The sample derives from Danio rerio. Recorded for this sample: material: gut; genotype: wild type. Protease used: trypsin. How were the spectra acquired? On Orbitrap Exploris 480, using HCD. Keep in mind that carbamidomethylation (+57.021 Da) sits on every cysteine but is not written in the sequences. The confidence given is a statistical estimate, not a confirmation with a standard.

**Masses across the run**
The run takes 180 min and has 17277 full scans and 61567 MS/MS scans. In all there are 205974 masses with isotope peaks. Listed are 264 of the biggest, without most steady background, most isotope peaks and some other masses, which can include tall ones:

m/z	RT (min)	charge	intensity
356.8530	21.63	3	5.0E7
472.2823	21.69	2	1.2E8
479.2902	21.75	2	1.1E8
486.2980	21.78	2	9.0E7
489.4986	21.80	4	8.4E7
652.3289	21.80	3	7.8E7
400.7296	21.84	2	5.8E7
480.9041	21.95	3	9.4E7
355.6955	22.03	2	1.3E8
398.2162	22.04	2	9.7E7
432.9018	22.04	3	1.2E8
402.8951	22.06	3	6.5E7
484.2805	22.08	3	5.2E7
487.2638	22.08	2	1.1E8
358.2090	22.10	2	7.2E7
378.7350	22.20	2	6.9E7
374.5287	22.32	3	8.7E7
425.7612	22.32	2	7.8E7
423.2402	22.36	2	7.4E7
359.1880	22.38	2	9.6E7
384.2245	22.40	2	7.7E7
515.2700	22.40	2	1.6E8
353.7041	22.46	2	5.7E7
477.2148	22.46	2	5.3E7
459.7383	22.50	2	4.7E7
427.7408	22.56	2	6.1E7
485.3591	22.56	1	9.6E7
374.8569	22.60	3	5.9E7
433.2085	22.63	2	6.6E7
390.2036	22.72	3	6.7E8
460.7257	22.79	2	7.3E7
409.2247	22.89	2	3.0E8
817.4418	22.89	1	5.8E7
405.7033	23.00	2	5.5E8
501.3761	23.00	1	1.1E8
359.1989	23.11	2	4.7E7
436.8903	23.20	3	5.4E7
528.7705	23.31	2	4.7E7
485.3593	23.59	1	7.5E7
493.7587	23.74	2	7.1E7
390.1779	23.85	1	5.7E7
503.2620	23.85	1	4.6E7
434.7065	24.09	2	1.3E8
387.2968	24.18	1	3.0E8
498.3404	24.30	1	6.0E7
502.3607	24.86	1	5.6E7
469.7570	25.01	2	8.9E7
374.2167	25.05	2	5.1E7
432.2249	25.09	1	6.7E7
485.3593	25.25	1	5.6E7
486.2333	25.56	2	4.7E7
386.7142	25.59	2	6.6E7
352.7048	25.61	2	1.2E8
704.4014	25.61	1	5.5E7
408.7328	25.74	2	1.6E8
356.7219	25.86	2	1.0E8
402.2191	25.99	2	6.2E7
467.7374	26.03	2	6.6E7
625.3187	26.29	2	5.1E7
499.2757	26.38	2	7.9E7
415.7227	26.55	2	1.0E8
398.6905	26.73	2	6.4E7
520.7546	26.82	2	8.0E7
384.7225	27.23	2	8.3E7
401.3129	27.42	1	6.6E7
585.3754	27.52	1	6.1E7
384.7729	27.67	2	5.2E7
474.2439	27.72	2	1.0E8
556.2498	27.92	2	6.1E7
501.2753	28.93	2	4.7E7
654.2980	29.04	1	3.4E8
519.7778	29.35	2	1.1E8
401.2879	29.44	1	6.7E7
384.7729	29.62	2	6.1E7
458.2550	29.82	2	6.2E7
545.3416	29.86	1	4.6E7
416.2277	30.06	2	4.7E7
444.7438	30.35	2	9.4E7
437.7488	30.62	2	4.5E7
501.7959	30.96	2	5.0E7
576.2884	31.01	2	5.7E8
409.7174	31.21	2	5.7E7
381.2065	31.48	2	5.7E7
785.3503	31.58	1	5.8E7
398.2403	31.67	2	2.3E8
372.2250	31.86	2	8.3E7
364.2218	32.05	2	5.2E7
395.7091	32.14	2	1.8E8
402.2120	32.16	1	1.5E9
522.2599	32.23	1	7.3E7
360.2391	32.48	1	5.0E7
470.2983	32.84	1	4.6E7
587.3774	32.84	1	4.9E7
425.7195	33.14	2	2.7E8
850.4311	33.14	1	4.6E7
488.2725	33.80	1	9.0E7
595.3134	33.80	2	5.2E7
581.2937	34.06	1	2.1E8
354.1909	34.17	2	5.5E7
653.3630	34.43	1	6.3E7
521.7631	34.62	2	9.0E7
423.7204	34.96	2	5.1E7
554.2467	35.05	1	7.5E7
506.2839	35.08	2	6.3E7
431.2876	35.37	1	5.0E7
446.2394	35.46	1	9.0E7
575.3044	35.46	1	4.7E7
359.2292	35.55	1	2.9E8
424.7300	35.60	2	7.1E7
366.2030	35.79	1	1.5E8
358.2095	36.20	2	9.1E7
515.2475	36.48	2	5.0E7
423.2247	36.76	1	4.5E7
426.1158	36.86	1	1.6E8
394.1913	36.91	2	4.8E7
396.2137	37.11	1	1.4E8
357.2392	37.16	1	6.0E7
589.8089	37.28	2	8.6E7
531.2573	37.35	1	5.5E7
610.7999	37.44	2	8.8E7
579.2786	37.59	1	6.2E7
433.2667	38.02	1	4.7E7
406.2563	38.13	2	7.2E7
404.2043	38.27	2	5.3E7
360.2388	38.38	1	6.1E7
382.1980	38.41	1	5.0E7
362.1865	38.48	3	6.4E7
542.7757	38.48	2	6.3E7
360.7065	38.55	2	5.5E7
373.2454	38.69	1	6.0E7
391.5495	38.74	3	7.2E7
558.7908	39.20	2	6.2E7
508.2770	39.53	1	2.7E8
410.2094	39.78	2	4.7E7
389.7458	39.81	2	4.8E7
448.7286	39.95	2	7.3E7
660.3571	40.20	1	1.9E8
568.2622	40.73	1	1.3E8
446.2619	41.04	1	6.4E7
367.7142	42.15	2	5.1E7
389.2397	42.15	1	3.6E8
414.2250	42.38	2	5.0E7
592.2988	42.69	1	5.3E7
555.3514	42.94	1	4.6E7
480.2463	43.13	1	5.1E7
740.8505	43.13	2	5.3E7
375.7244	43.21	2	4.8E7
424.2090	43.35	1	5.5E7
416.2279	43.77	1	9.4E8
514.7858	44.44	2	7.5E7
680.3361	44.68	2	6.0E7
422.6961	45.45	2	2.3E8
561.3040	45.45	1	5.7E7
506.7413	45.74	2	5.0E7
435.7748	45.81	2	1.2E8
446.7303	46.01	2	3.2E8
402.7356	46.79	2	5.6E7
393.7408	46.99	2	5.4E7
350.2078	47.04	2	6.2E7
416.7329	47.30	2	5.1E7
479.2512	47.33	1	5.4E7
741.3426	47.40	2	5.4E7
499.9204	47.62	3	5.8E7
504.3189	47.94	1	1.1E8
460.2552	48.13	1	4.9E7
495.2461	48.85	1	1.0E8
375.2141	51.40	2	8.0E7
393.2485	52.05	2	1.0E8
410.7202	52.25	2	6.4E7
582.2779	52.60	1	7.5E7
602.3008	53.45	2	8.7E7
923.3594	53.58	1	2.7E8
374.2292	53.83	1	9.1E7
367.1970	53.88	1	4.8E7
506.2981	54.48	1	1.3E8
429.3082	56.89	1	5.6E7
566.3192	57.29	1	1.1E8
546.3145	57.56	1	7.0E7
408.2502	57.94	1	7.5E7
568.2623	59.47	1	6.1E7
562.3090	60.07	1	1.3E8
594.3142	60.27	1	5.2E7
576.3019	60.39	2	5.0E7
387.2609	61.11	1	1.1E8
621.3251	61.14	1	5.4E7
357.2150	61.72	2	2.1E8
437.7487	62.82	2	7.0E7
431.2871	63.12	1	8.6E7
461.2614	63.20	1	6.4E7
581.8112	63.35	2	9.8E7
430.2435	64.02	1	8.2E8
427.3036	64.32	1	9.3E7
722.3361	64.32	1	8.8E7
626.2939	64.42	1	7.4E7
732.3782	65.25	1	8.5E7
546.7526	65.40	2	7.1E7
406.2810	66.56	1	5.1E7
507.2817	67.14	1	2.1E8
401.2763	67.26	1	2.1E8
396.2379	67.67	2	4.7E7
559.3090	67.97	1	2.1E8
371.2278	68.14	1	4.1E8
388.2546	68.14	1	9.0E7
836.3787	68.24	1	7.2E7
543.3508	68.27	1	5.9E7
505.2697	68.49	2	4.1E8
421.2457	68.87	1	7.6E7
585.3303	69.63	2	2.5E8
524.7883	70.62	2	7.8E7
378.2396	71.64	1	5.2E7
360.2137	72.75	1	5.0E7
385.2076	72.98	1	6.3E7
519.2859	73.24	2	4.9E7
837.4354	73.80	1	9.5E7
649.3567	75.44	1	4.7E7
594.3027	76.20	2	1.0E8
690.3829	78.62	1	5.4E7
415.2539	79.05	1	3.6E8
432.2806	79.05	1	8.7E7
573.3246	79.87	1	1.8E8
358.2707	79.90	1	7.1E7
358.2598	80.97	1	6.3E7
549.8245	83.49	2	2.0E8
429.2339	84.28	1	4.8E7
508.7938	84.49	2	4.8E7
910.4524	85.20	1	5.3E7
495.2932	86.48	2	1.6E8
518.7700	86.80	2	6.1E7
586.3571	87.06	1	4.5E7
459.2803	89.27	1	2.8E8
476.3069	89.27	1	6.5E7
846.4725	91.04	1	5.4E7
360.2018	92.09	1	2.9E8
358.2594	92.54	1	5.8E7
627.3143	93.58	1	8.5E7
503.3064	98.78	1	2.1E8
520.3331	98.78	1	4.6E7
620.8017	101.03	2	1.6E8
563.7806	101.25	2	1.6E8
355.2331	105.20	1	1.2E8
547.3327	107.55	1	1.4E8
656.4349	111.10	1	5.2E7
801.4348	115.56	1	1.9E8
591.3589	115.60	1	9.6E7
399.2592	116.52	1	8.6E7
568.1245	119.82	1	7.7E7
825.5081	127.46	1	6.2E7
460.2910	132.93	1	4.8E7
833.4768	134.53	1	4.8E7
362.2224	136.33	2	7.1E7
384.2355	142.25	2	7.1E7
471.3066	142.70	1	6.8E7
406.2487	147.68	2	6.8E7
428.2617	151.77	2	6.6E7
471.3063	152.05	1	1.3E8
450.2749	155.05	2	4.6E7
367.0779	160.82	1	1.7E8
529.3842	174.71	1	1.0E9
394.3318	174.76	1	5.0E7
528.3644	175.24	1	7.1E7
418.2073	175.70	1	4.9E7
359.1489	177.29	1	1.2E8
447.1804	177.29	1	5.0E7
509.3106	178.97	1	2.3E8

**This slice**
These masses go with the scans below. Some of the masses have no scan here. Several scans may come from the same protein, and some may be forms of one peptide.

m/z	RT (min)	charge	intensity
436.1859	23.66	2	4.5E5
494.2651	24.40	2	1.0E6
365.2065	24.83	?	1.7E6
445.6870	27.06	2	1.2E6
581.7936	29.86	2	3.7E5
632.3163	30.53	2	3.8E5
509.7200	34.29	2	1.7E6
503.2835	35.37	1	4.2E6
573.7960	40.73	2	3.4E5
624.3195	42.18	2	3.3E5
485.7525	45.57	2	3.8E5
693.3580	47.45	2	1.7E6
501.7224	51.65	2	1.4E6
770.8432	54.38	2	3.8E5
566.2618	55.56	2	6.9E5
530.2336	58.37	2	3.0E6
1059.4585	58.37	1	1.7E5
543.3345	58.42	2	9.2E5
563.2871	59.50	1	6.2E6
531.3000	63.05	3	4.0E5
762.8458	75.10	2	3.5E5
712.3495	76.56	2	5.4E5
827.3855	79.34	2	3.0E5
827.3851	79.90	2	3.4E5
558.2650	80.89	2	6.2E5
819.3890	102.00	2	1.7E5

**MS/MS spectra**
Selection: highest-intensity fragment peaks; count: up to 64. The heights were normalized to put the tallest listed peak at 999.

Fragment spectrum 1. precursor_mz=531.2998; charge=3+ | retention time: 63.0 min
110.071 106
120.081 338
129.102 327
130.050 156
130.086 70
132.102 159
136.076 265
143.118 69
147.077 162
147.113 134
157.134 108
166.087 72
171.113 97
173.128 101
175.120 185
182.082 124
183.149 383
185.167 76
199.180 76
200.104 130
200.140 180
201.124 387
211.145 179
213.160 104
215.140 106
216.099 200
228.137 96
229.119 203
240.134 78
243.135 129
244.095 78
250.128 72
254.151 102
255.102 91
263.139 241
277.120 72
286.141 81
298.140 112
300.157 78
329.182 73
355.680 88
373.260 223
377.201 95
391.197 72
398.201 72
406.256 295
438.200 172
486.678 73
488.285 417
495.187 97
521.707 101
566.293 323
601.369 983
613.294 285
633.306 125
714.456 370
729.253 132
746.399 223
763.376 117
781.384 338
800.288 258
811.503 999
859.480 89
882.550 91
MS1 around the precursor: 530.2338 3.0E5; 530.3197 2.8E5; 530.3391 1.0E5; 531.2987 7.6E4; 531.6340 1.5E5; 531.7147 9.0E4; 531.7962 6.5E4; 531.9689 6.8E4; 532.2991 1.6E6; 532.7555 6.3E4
Annotation:
ion	m/z
y1 +R	175.12
y3 +VV	373.26
y4 +D	488.29
y5 +I	601.37
y6 +I	714.46
y7 +P	811.50
y7++	406.26
y8 +A	882.55
b2 +SQ	216.10
b6	613.29
b7++ +P	355.68
b8 +A	781.38
b8++	391.20
b6-H2O++	298.14
b8-H2O	763.38
internal PI-CO	183.15
internal ID-CO	201.12
internal PI	211.15
internal ID	229.12
internal PDGPA	438.20
Sequence: SQKPDGPAPIIDVVR (0.99)
From: Large ribosomal subunit protein uL15 (rpl27a, Q6P2M0)

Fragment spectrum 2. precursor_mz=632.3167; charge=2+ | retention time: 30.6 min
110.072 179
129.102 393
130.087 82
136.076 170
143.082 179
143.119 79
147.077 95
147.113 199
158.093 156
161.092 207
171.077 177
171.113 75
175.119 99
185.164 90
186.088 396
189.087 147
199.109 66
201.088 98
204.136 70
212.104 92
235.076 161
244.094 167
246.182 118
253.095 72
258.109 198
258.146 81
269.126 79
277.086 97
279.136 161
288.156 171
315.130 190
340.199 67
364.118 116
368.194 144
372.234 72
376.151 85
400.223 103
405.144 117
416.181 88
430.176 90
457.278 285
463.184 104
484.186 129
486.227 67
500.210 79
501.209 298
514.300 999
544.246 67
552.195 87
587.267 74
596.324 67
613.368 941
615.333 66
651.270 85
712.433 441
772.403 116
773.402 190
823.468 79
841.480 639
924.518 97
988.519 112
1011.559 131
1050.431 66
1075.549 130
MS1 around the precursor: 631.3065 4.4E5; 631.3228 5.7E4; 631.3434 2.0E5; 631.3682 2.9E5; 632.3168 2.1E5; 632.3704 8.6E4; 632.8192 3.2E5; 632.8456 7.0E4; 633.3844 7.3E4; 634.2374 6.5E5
Annotation:
ion	m/z
y1 +K	147.11
y2 +V	246.18
y4 +PN	457.28
y5 +G	514.30
y6 +V	613.37
y7 +V	712.43
y8 +E	841.48
y9 +M[Oxidation]	988.52
y10 +S	1075.55
b2 +TS	189.09
b5 +SM[Oxidation]E	552.20
b6 +V	651.27
y1-H2O	129.10
y1-NH3	130.09
y8-H2O	823.47
y9-CH4SO	924.52
b2-H2O	171.08
b3-H2O	258.11
b4-H2O	405.14
b6-CH4SO	587.27
a2	161.09
internal PN	212.10
internal SM[Oxidation]	235.08
internal GPN	269.13
internal M[Oxidation]E	277.09
internal SM[Oxidation]E	364.12
internal VGPN	368.19
internal SM[Oxidation]EV	463.18
Sequence: TSSM[Oxidation]EVVGPNVK (0.99)
From: 3 beta-hydroxysteroid dehydrogenase type 7 isoform X1 (hsd3b7, F1QEV3)

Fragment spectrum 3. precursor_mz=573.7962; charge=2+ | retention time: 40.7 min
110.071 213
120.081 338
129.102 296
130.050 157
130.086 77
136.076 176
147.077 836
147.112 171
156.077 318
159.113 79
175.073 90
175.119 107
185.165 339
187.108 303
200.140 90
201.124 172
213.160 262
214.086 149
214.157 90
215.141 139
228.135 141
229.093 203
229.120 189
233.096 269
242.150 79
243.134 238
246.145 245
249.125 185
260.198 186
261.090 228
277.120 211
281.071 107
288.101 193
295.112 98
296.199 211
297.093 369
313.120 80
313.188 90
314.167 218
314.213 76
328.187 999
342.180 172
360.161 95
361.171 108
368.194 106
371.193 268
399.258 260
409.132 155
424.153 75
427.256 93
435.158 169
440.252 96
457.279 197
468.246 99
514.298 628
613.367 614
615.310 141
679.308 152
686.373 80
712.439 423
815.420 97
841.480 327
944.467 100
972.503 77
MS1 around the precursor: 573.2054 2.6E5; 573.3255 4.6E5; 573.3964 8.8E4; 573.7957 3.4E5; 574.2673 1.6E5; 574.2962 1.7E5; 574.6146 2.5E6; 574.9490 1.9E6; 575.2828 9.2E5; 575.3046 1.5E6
Relative to scan 2, this peptide measures about 117.04 Da lighter. Recurring here: scan 2's y1, y4, y5, y6, y7 and y8. Moved by the same mass: that scan's b5 to 435.16 (b4 here).
Annotation:
ion	m/z
y1 +K	147.11
y4 +PNV	457.28
y5 +G	514.30
y6 +V	613.37
y7 +V	712.44
y8 +E	841.48
b2 +SS	175.07
b4 +ME	435.16
y1-H2O	129.10
y1-NH3	130.09
y4-NH3	440.25
b3-H2O	288.10
a2	147.08
internal EVV	328.19
internal MEV	360.16
internal VGPN	368.19
Sequence: SSMEVVGPNVK (0.99)
From: 3 beta-hydroxysteroid dehydrogenase type 7 isoform X1 (hsd3b7, F1QEV3)

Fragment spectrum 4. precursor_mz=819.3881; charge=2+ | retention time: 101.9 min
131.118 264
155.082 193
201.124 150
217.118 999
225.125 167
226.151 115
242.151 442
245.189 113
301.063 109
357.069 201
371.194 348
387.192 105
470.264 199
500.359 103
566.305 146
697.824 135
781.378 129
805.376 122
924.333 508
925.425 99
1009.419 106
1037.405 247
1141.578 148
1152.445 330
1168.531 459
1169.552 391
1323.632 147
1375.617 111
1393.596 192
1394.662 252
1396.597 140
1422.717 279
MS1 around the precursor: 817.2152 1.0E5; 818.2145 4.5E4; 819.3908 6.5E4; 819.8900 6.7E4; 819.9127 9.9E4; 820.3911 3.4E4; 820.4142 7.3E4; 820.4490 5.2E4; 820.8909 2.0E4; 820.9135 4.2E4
Annotation:
ion	m/z
y2 +LL	245.19
y7	805.38
y10 +PHE	1168.53
b2 +LQ	242.15
b3 +E	371.19
b4 +V	470.26
b12	1393.60
b2-NH3	225.13
Sequence: LQEVPHEGPMCDLL (0.40); or IQEVPHEGPMCDLL (0.40); or something unlisted (0.20)
Mass alone cannot separate the I and L versions.
From: Serine/threonine-protein phosphatase (ppp2cb, Q803G3)

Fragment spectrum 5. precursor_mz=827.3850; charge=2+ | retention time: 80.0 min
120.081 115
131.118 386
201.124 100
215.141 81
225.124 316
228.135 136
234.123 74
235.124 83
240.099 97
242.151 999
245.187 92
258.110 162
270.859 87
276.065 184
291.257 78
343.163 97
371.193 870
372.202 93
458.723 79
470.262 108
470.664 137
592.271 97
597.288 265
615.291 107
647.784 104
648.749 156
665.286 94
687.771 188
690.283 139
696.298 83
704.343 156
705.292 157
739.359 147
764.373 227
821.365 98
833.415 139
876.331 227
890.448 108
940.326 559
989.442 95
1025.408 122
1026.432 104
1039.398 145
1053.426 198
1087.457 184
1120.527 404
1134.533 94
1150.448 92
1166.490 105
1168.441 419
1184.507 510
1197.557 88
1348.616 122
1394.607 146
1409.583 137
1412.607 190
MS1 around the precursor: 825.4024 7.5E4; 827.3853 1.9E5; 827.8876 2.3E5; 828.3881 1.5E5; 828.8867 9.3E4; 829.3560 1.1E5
Annotation:
ion	m/z
y2 +LL	245.19
y7	821.37
y9 +HE	1087.46
y10 +P	1184.51
y12 +EV	1412.61
b2 +LQ	242.15
b3 +E	371.19
b4 +V	470.26
b7 +PHE	833.42
b8 +G	890.45
b10 +PM[Oxidation]	1134.53
b11++ +C	647.78
b12 +D	1409.58
b12++	705.29
y10-H2O	1166.49
y12-CH4SO	1348.62
y12-H2O	1394.61
b2-NH3	225.12
b12-H2O++	696.30
internal QE-H2O	240.10
internal QE	258.11
internal CD	276.07
Sequence: LQEVPHEGPM[Oxidation]CDLL (0.50); or IQEVPHEGPM[Oxidation]CDLL (0.50)
Mass alone cannot separate the I and L versions.
From: Serine/threonine-protein phosphatase (ppp2cb, Q803G3)

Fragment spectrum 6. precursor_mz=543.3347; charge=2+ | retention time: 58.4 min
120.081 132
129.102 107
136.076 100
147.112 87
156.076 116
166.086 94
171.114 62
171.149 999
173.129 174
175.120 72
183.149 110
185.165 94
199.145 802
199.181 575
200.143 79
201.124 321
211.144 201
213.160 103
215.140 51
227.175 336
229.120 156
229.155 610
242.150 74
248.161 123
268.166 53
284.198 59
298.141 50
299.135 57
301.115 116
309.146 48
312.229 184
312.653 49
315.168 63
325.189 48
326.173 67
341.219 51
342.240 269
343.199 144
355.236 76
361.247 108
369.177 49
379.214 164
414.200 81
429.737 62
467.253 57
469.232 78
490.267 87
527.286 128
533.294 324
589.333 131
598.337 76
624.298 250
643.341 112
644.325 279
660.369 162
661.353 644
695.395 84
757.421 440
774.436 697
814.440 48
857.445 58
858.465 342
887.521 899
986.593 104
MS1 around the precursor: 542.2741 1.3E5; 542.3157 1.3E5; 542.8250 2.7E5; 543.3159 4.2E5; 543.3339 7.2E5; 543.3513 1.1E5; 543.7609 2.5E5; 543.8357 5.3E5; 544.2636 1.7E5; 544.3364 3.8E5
Annotation:
ion	m/z
y1 +K	147.11
y2 +T	248.16
y3 +I	361.25
y5 +GD	533.29
y6 +Q	661.35
y7 +I	774.44
y8 +I	887.52
y9 +V	986.59
b2 +VV	199.15
b3 +I	312.23
y1-H2O	129.10
y6-H2O	643.34
y6-NH3	644.33
a2	171.15
internal VI-CO	185.17
internal II-CO	199.18
internal DI-CO	201.12
internal VI	213.16
internal IT	215.14
internal II	227.18
internal DI	229.12
internal IQ	242.15
internal QGD	301.12
internal IIQ	355.24
internal IQGD	414.20
Sequence: VVIIQGDITK (0.99)
From: 3 beta-hydroxysteroid dehydrogenase type 7 isoform X1 (hsd3b7, F1QEV3)

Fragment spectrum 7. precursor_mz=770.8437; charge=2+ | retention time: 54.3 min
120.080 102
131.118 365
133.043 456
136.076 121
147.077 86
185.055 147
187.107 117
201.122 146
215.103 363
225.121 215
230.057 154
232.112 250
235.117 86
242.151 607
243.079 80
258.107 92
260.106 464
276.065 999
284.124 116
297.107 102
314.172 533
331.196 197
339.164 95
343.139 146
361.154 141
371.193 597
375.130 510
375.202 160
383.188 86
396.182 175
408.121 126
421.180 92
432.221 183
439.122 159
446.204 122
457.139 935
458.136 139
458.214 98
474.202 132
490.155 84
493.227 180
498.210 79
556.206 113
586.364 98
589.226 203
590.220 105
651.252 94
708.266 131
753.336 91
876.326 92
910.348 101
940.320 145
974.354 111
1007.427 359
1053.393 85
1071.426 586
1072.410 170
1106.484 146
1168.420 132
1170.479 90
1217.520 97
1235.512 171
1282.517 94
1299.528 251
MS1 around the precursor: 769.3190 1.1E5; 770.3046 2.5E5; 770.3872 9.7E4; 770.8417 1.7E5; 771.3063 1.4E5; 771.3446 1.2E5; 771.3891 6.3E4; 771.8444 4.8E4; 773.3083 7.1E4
Annotation:
ion	m/z
y5	651.25
y6 +G	708.27
y8 +HE	974.35
y9 +P	1071.43
y10 +V	1170.48
y11 +E	1299.53
b2 +LQ	242.15
b3 +E	371.19
y9-CH4SO	1007.43
y9-H2O	1053.39
b2-NH3	225.12
internal EGP	284.12
internal PHEG	421.18
imm. C(cam)	133.04
Sequence: LQEVPHEGPM[Oxidation]CDL (0.50); or IQEVPHEGPM[Oxidation]CDL (0.50)
Mass alone cannot separate the I and L versions.
From: Serine/threonine-protein phosphatase (ppp2cb, Q803G3)

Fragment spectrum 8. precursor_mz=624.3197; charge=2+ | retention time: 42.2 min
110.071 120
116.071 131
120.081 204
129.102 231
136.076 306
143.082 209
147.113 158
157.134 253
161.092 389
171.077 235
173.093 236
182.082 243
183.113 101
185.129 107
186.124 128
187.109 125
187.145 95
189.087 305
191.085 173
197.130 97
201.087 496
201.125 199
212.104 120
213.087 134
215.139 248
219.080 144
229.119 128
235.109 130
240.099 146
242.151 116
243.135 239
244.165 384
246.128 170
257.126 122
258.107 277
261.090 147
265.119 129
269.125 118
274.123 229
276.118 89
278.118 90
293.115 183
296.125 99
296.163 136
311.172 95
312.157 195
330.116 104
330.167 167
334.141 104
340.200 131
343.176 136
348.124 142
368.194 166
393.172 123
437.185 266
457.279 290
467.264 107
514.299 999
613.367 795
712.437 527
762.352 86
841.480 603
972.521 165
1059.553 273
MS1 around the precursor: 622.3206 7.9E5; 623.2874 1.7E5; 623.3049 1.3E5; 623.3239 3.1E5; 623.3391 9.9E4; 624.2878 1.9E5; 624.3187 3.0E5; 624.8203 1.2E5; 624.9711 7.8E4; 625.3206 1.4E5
Against scan 2, this peptide measures about 15.99 Da lighter. Recurring here: scan 2's b2, y1, y4, y5, y6, y7 and y8. Moved by the same mass: scan 2's y9 to 972.52, y10 to 1059.55.
Annotation:
ion	m/z
y1 +K	147.11
y4 +PNV	457.28
y5 +G	514.30
y6 +V	613.37
y7 +V	712.44
y8 +E	841.48
y9 +M	972.52
y10 +S	1059.55
b2 +TS	189.09
b3 +S	276.12
y1-H2O	129.10
b2-H2O	171.08
b3-H2O	258.11
a2	161.09
internal GPN	269.13
internal PNV	311.17
internal SME	348.12
internal VGPN	368.19
Sequence: TSSMEVVGPNVK (0.99)
From: 3 beta-hydroxysteroid dehydrogenase type 7 isoform X1 (hsd3b7, F1QEV3)

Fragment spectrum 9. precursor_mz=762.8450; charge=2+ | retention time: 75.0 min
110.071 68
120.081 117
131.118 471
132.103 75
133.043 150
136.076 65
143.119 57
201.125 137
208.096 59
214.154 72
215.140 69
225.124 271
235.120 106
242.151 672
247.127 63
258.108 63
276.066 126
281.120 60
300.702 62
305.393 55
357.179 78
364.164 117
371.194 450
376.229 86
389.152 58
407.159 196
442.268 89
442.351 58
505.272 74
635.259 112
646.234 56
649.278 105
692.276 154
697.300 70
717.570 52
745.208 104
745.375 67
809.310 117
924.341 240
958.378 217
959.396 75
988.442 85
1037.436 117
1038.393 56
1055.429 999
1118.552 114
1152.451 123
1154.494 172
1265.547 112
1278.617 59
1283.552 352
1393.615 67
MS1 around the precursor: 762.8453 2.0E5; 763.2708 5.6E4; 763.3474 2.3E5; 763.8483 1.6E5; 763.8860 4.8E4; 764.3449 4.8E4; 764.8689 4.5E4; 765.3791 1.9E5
Annotation:
ion	m/z
y1 +L	132.10
y2 +D	247.13
y3 +C	407.16
y5 +PM	635.26
y6 +G	692.28
y8 +HE	958.38
y9 +P	1055.43
y10 +V	1154.49
y11 +E	1283.55
b2 +LQ	242.15
b3 +E	371.19
b10	1118.55
b12 +CD	1393.62
b12++	697.30
y3-H2O	389.15
y9-H2O	1037.44
y11-H2O	1265.55
b2-NH3	225.12
a2	214.15
internal PH	235.12
internal QE	258.11
internal CD	276.07
internal QEV	357.18
internal PHE	364.16
internal PHEGPM	649.28
imm. H	110.07
imm. C(cam)	133.04
Sequence: LQEVPHEGPMCDL (0.50); or IQEVPHEGPMCDL (0.50)
Mass alone cannot separate the I and L versions.
From: Serine/threonine-protein phosphatase (ppp2cb, Q803G3)

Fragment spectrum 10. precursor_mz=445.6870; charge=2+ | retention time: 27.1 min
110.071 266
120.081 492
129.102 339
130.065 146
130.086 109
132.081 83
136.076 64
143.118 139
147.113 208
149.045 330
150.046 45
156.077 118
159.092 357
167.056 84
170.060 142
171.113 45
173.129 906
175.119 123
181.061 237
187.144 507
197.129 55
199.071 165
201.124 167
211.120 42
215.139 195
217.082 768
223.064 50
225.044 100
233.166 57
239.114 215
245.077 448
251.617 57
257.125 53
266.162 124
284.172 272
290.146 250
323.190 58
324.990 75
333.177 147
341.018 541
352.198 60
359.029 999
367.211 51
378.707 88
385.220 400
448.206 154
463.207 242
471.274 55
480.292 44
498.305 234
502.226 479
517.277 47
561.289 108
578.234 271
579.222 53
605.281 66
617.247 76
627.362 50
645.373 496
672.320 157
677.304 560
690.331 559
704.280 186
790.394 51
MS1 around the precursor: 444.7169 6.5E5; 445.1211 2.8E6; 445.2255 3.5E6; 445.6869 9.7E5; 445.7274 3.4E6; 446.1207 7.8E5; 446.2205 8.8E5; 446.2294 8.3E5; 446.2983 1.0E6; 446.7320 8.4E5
Annotation:
ion	m/z
y1 +R	175.12
y2 +D	290.15
y4 +PD	502.23
y4++	251.62
y5 +D	617.25
y6 +S	704.28
imm. W	159.09
Sequence: WSDPDDR (0.85); or something unlisted (0.15)
From: Serine/threonine-protein phosphatase (ppp2cb, Q803G3)

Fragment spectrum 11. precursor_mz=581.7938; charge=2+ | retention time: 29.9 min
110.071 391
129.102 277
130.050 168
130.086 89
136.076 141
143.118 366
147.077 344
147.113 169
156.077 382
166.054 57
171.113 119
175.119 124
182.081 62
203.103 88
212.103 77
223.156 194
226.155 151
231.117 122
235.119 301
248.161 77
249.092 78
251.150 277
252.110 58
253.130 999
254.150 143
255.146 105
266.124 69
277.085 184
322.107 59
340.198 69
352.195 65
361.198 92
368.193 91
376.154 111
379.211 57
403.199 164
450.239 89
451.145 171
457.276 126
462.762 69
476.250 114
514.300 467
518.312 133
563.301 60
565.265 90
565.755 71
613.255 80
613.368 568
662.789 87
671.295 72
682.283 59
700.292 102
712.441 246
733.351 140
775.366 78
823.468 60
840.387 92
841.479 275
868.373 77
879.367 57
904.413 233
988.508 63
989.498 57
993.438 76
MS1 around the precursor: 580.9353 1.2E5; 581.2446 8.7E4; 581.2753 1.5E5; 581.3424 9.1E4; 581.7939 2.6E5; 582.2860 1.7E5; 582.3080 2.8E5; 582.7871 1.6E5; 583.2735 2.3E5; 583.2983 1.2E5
Relative to scan 3, the neutral mass is about 16.00 Da heavier. Recurring here: scan 3's y1, y4, y5, y6, y7 and y8. Moved by the same mass: that scan's b4 to 451.15.
Annotation:
ion	m/z
y1 +K	147.11
y4 +PNV	457.28
y5 +G	514.30
y6 +V	613.37
y7 +V	712.44
y8 +E	841.48
y9 +M[Oxidation]	988.51
b3 +SSM[Oxidation]	322.11
b4 +E	451.15
y1-H2O	129.10
y1-NH3	130.09
y8-H2O	823.47
a2	147.08
internal VGP	254.15
internal VGPN	368.19
internal M[Oxidation]EV	376.15
Sequence: SSM[Oxidation]EVVGPNVK (0.99)
From: 3 beta-hydroxysteroid dehydrogenase type 7 isoform X1 (hsd3b7, F1QEV3)

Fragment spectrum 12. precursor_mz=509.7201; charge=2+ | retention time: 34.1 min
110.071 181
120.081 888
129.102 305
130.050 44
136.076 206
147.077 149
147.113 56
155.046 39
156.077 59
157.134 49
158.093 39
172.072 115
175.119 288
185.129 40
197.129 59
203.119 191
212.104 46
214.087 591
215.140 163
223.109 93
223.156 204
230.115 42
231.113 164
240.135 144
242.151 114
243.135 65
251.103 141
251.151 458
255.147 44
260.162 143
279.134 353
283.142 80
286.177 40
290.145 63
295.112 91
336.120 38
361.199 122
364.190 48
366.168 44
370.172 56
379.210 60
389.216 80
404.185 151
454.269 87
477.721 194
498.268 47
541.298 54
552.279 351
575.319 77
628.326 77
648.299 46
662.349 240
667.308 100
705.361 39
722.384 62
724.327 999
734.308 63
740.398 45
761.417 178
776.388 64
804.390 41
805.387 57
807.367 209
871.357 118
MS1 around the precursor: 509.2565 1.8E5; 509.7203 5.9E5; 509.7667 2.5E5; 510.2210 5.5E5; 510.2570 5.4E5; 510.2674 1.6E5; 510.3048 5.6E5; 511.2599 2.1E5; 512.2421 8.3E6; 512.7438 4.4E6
Annotation:
ion	m/z
y1 +R	175.12
y2 +D	290.15
y3 +V	389.22
y4 +Y	552.28
y5 +D	667.31
y6 +G	724.33
y7 +M[Oxidation]	871.36
b2 +FM[Oxidation]	295.11
y1-NH3	158.09
y7-CH4SO	807.37
b2-CH4SO	231.11
precursor-CH4SO++	477.72
internal GDY	336.12
imm. F	120.08
imm. Y	136.08
Sequence: FM[Oxidation]GDYVDR (0.99)
From: Serine/threonine-protein phosphatase (ppp2cb, Q803G3)

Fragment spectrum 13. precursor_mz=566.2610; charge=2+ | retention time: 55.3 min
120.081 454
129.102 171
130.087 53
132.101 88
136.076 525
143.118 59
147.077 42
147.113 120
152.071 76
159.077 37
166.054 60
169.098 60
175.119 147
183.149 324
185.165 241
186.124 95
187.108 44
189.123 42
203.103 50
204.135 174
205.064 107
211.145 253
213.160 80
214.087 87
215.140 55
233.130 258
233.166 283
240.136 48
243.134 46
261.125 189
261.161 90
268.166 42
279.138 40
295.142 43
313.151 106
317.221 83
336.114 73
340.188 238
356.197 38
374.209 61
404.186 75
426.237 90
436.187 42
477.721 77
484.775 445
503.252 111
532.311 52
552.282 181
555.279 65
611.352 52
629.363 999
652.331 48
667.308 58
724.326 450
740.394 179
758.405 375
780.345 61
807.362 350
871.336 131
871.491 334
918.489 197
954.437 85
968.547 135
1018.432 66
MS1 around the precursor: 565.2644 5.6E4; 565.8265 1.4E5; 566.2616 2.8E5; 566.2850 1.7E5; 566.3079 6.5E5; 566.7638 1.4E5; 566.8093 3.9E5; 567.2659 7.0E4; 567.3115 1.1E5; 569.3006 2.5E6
Relative to scan 12, the neutral mass is about 113.08 Da heavier. Shared peaks include scan 12's y1, y4, y5 and y6.
Annotation:
ion	m/z
y1 +R	175.12
y4 +YVD	552.28
y5 +D	667.31
y6 +G	724.33
y7++ +M[Oxidation]	436.19
y8 +F	1018.43
b2 +LF	261.16
y7-CH4SO	807.36
y7-CH4SO++	404.19
y8-CH4SO	954.44
a2	233.17
imm. F	120.08
imm. Y	136.08
Sequence: LFM[Oxidation]GDYVDR (0.90)
From: Serine/threonine-protein phosphatase (ppp2cb, Q803G3)

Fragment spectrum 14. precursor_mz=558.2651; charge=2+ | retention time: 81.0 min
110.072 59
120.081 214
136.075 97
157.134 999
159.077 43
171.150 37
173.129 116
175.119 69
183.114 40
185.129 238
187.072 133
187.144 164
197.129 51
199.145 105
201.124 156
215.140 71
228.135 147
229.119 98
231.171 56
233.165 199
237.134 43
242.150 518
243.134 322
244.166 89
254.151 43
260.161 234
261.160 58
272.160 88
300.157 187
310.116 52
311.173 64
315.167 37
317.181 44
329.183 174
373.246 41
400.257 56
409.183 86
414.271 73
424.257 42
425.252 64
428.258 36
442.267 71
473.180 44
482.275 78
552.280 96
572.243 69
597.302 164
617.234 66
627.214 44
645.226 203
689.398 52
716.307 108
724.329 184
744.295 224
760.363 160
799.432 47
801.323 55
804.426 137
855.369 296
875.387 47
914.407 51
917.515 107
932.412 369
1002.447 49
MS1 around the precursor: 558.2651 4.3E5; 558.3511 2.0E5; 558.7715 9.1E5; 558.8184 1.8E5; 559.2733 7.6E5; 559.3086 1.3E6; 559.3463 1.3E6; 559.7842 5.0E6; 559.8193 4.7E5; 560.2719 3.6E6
Against scan 13, the neutral mass is about 15.99 Da lighter. Shared peaks include that scan's b2, y1, y4 and y6. Moved by the same mass: scan 13's y8 to 1002.45.
Annotation:
ion	m/z
y1 +R	175.12
y4 +YVD	552.28
y6 +GD	724.33
y7 +M	855.37
y8 +F	1002.45
b2 +LF	261.16
a2	233.17
imm. F	120.08
imm. Y	136.08
Sequence: LFMGDYVDR (0.85); or something unlisted (0.15)
From: Serine/threonine-protein phosphatase (ppp2cb, Q803G3)

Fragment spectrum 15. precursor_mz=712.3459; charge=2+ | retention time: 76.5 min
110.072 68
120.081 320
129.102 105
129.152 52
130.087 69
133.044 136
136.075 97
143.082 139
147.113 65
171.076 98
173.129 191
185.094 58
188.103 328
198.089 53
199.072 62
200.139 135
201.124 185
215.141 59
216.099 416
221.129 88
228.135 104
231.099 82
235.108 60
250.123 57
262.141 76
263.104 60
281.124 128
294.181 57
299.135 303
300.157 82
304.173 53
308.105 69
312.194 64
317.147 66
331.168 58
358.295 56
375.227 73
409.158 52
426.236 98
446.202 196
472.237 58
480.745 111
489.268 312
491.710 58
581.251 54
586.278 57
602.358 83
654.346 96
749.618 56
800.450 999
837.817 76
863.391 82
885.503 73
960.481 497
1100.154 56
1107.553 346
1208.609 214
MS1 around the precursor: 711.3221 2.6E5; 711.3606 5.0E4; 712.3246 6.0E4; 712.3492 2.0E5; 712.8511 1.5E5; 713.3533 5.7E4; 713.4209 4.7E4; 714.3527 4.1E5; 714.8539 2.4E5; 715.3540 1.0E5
Annotation:
ion	m/z
y1 +K	147.11
y2 +D	262.14
y3 +L	375.23
y4 +N	489.27
y5 +I	602.36
y7 +PT	800.45
y8 +C	960.48
y8++	480.75
y9 +F	1107.55
y10 +T	1208.61
b2 +NT	216.10
b3 +T	317.15
y1-H2O	129.10
y1-NH3	130.09
y4-NH3	472.24
b2-H2O	198.09
b2-NH3	199.07
b3-H2O	299.14
b4-H2O	446.20
a2	188.10
internal IN-CO	200.14
internal TI	215.14
internal IN	228.14
internal PTI-H2O	294.18
internal FC	308.11
internal PTI	312.19
internal TFC	409.16
internal PTIN	426.24
internal PTINLD	654.35
imm. F	120.08
imm. C(cam)	133.04
Sequence: NTTFCPTINLDK (0.90)
From: Large ribosomal subunit protein uL15 (rpl27a, Q6P2M0)

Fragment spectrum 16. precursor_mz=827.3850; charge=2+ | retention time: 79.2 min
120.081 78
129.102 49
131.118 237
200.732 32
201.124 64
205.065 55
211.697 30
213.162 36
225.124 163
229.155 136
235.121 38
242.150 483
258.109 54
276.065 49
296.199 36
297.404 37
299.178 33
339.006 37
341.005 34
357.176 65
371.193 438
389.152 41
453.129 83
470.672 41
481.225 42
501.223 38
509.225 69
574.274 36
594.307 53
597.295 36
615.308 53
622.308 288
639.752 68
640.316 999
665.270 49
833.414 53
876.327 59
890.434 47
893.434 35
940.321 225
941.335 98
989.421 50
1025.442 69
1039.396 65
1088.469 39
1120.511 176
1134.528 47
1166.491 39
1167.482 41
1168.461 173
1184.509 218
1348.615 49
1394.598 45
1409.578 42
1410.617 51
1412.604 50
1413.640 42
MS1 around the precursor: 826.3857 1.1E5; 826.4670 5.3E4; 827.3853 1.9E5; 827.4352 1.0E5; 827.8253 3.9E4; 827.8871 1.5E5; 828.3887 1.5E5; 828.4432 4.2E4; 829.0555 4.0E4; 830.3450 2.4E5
Annotation:
ion	m/z
y10	1184.51
y12 +EV	1412.60
b2 +LQ	242.15
b3 +E	371.19
b7	833.41
b8 +G	890.43
b10 +PM[Oxidation]	1134.53
b12 +CD	1409.58
y10-CH4SO	1120.51
y10-H2O	1166.49
y12-CH4SO	1348.62
y12-H2O	1394.60
b2-NH3	225.12
internal QEV	357.18
internal PHEGPM[Oxidation]	665.27
Sequence: LQEVPHEGPM[Oxidation]CDLL (0.50); or IQEVPHEGPM[Oxidation]CDLL (0.50)
Mass alone cannot separate the I and L versions.
From: Serine/threonine-protein phosphatase (ppp2cb, Q803G3)

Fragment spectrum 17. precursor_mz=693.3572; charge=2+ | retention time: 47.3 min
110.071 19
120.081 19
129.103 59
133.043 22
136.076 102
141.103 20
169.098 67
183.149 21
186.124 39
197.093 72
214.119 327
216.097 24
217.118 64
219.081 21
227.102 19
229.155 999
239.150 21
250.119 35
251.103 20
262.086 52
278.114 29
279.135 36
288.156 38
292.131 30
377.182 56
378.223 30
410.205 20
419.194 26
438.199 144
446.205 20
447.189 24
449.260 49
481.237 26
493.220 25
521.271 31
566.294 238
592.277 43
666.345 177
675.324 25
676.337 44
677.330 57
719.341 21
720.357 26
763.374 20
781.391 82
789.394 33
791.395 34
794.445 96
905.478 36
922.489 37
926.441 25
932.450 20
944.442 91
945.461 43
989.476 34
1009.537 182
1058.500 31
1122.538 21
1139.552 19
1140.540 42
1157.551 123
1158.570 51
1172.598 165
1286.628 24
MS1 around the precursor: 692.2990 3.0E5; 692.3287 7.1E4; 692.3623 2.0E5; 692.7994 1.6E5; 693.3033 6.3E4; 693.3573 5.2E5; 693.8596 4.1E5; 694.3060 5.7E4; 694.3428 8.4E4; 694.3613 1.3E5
Annotation:
ion	m/z
y2 +PI	229.16
y7	666.35
y8 +K	794.45
y9 +Q	922.49
y10 +S	1009.54
y11 +Y	1172.60
y12 +N	1286.63
b2 +VN	214.12
b3 +Y	377.18
b5 +SQ	592.28
b6 +K	720.36
b8 +PD	932.45
b9 +G	989.48
b11 +PA	1157.55
y9-NH3	905.48
b2-NH3	197.09
b4-H2O	446.21
b4-NH3	447.19
b11-H2O	1139.55
b11-NH3	1140.54
a2	186.12
internal PA-CO	141.10
internal PA	169.10
internal SQ	216.10
internal NY-CO	250.12
internal YS	251.10
internal NY	278.11
internal PDGPA	438.20
imm. Y	136.08
Sequence: VNYSQKPDGPAPI (0.99)
From: Large ribosomal subunit protein uL15 (rpl27a, Q6P2M0)

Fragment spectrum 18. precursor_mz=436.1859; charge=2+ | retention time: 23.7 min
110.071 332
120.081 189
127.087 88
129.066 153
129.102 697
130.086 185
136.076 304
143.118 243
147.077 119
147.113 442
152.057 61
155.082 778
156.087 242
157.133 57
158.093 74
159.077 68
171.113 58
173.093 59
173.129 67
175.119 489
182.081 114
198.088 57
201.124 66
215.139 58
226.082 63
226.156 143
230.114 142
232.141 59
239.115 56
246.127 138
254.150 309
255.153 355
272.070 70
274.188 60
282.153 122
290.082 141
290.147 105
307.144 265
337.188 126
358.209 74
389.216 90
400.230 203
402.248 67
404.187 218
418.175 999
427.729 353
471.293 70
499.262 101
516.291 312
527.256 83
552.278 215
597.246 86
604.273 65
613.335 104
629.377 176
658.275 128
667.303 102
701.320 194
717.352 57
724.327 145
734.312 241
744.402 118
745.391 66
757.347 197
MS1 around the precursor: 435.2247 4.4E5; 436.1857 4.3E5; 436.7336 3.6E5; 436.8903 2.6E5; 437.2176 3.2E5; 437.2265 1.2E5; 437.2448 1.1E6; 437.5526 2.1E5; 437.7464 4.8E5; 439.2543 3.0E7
Against scan 12, the neutral mass is about 147.07 Da lighter. Shared peaks include that scan's y1, y2, y3, y4, y5 and y6.
Annotation:
ion	m/z
y1 +R	175.12
y2 +D	290.15
y3 +V	389.22
y4 +Y	552.28
y5 +D	667.30
y6 +G	724.33
y1-NH3	158.09
precursor-CH4SO++	404.19
imm. Y	136.08
Sequence: M[Oxidation]GDYVDR (0.90)
From: Serine/threonine-protein phosphatase (ppp2cb, Q803G3)

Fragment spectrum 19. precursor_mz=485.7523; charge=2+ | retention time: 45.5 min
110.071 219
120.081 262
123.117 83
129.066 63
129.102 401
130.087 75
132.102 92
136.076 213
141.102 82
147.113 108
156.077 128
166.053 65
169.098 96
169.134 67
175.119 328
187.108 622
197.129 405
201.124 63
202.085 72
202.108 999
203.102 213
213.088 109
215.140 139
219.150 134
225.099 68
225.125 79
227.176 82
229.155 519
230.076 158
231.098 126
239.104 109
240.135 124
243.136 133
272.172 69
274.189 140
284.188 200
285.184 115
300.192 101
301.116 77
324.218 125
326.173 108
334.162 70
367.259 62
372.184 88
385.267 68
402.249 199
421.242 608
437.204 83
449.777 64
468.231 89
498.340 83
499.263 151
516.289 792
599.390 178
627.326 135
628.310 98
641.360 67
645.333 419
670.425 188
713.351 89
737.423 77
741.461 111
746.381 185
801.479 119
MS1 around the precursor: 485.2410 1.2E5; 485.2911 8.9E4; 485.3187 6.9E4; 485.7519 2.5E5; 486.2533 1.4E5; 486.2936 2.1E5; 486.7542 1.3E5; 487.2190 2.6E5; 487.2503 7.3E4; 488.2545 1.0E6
Annotation:
ion	m/z
y1 +R	175.12
y2 +V	274.19
y3 +Q	402.25
y4 +N	516.29
y5 +E	645.33
y6 +T	746.38
b2 +[Gln->pyro-Glu]-QL	225.13
b3 +T	326.17
y4-NH3	499.26
y5-H2O	627.33
y5-NH3	628.31
b4-H2O	437.20
a2	197.13
Sequence: [Gln->pyro-Glu]-QLTENQVR (0.50); or [Gln->pyro-Glu]-QITENQVR (0.50)
Mass alone cannot separate the I and L versions.
From: Serine/threonine-protein phosphatase (ppp2cb, Q803G3)

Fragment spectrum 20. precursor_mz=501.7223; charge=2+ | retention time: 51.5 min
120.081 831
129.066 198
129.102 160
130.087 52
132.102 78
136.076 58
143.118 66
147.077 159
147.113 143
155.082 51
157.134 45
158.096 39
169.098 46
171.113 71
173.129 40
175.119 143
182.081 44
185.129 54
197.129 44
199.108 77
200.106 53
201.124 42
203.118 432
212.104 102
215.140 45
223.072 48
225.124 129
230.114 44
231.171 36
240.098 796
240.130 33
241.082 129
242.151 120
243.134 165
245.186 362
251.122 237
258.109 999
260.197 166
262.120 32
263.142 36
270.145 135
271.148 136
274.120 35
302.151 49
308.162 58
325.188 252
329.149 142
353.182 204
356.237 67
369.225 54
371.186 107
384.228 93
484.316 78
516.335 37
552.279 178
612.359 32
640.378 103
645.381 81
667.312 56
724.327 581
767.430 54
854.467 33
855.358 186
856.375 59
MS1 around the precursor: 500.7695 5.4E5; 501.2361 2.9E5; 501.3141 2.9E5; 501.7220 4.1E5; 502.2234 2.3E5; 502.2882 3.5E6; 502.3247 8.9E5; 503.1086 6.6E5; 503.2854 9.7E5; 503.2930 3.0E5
Compared with scan 12, this peptide measures about 16.00 Da lighter. Recurring here: that scan's y1, y4, y5 and y6.
Annotation:
ion	m/z
y1 +R	175.12
y4 +YVD	552.28
y5 +D	667.31
y6 +G	724.33
a2	251.12
imm. F	120.08
imm. Y	136.08
Sequence: FMGDYVDR (0.90)
From: Serine/threonine-protein phosphatase (ppp2cb, Q803G3)

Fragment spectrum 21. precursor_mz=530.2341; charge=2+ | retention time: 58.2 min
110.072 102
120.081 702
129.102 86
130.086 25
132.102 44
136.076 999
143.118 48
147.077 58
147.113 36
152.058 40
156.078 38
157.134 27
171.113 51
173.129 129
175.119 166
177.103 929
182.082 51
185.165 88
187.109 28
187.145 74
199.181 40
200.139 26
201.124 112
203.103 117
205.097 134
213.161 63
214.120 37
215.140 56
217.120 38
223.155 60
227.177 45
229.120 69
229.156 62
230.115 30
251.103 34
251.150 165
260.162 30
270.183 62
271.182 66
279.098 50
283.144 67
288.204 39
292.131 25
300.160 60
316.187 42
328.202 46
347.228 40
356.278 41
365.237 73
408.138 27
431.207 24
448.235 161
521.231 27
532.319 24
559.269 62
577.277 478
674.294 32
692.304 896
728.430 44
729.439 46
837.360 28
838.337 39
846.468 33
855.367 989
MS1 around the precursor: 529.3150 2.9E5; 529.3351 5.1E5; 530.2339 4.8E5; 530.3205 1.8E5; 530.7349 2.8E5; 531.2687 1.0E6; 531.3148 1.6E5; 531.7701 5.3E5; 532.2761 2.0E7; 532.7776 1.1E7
Annotation:
ion	m/z
y1 +R	175.12
y2 +L	288.20
y3 +C	448.24
y4 +E	577.28
y5 +D	692.30
y6 +Y	855.37
b2 +GF	205.10
y3-NH3	431.21
y4-H2O	559.27
y5-H2O	674.29
y6-H2O	837.36
y6-NH3	838.34
a2	177.10
precursor-H2O++	521.23
internal YD-CO	251.10
internal YD	279.10
internal YDE	408.14
imm. F	120.08
imm. Y	136.08
Sequence: GFYDECLR (0.99)
From: Serine/threonine-protein phosphatase (ppp2cb, Q803G3)

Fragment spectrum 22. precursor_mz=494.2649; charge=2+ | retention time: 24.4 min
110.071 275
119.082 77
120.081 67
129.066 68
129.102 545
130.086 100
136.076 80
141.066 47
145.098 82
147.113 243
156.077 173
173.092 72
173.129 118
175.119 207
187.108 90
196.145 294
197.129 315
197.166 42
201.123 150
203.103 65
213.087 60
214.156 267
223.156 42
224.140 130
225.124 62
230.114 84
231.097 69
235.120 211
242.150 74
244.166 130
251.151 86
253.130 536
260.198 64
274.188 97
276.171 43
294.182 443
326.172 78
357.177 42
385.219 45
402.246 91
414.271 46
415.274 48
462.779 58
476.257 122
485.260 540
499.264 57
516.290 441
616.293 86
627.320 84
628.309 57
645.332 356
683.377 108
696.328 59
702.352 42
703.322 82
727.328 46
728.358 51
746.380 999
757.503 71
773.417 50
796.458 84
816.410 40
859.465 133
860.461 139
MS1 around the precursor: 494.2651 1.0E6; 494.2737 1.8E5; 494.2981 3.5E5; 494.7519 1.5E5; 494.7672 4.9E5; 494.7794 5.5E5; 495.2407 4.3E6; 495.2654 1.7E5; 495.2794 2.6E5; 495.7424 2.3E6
Annotation:
ion	m/z
y1 +R	175.12
y2 +V	274.19
y3 +Q	402.25
y4 +N	516.29
y5 +E	645.33
y6 +T	746.38
y7 +L	859.47
b2 +QL	242.15
y3-NH3	385.22
y4-NH3	499.26
y5-H2O	627.32
y5-NH3	628.31
b2-H2O	224.14
b2-NH3	225.12
b3-NH3	326.17
b6-H2O	696.33
a2	214.16
precursor-H2O++	485.26
internal TE-CO	203.10
internal TE-H2O	213.09
internal TE	231.10
y7 iso1	860.46
Sequence: QLTENQVR (0.50); or QITENQVR (0.50)
Mass alone cannot separate the I and L versions.
From: Serine/threonine-protein phosphatase (ppp2cb, Q803G3)

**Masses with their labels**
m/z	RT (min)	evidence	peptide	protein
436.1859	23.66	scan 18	M[Oxidation]GDYVDR	ppp2cb
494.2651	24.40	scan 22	QLTENQVR (I or L uncertain)	ppp2cb
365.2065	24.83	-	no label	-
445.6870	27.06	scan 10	WSDPDDR	ppp2cb
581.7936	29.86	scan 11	SSM[Oxidation]EVVGPNVK	hsd3b7
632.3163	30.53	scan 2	TSSM[Oxidation]EVVGPNVK	hsd3b7
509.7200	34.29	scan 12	FM[Oxidation]GDYVDR	ppp2cb
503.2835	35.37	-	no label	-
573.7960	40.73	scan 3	SSMEVVGPNVK	hsd3b7
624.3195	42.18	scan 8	TSSMEVVGPNVK	hsd3b7
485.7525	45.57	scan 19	[Gln->pyro-Glu]-QLTENQVR (I or L uncertain)	ppp2cb
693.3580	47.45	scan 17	VNYSQKPDGPAPI	rpl27a
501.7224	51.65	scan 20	FMGDYVDR	ppp2cb
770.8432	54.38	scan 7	LQEVPHEGPM[Oxidation]CDL (I or L uncertain)	ppp2cb
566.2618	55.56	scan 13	LFM[Oxidation]GDYVDR	ppp2cb
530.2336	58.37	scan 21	GFYDECLR	ppp2cb
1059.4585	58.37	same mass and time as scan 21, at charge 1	GFYDECLR	ppp2cb
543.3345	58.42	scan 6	VVIIQGDITK	hsd3b7
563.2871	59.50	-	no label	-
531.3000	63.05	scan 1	SQKPDGPAPIIDVVR	rpl27a
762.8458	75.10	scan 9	LQEVPHEGPMCDL (I or L uncertain)	ppp2cb
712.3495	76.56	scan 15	NTTFCPTINLDK	rpl27a
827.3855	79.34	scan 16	LQEVPHEGPM[Oxidation]CDLL (I or L uncertain)	ppp2cb
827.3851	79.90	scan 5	LQEVPHEGPM[Oxidation]CDLL (I or L uncertain)	ppp2cb
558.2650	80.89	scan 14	LFMGDYVDR	ppp2cb
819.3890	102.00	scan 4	LQEVPHEGPMCDLL (I or L uncertain)	ppp2cb

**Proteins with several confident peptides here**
- Scans 1, 15 and 17: 3 peptides of Large ribosomal subunit protein uL15 (rpl27a, Q6P2M0). These scans cover residues 66-77 and 88-105 of its 148 residues.
- Scans 2, 3, 6, 8 and 11: 3 peptides of 3 beta-hydroxysteroid dehydrogenase type 7 isoform X1 (hsd3b7, F1QEV3). These scans cover residues 59-68 and 126-137 of its 368 residues.
- Scans 4, 5, 7, 9, 10, 12, 13, 14, 16, 18, 19, 20, 21 and 22: 8 peptides of Serine/threonine-protein phosphatase (ppp2cb, Q803G3). These scans cover residues 22-29, 81-89, 128-135 and 186-206 of its 309 residues.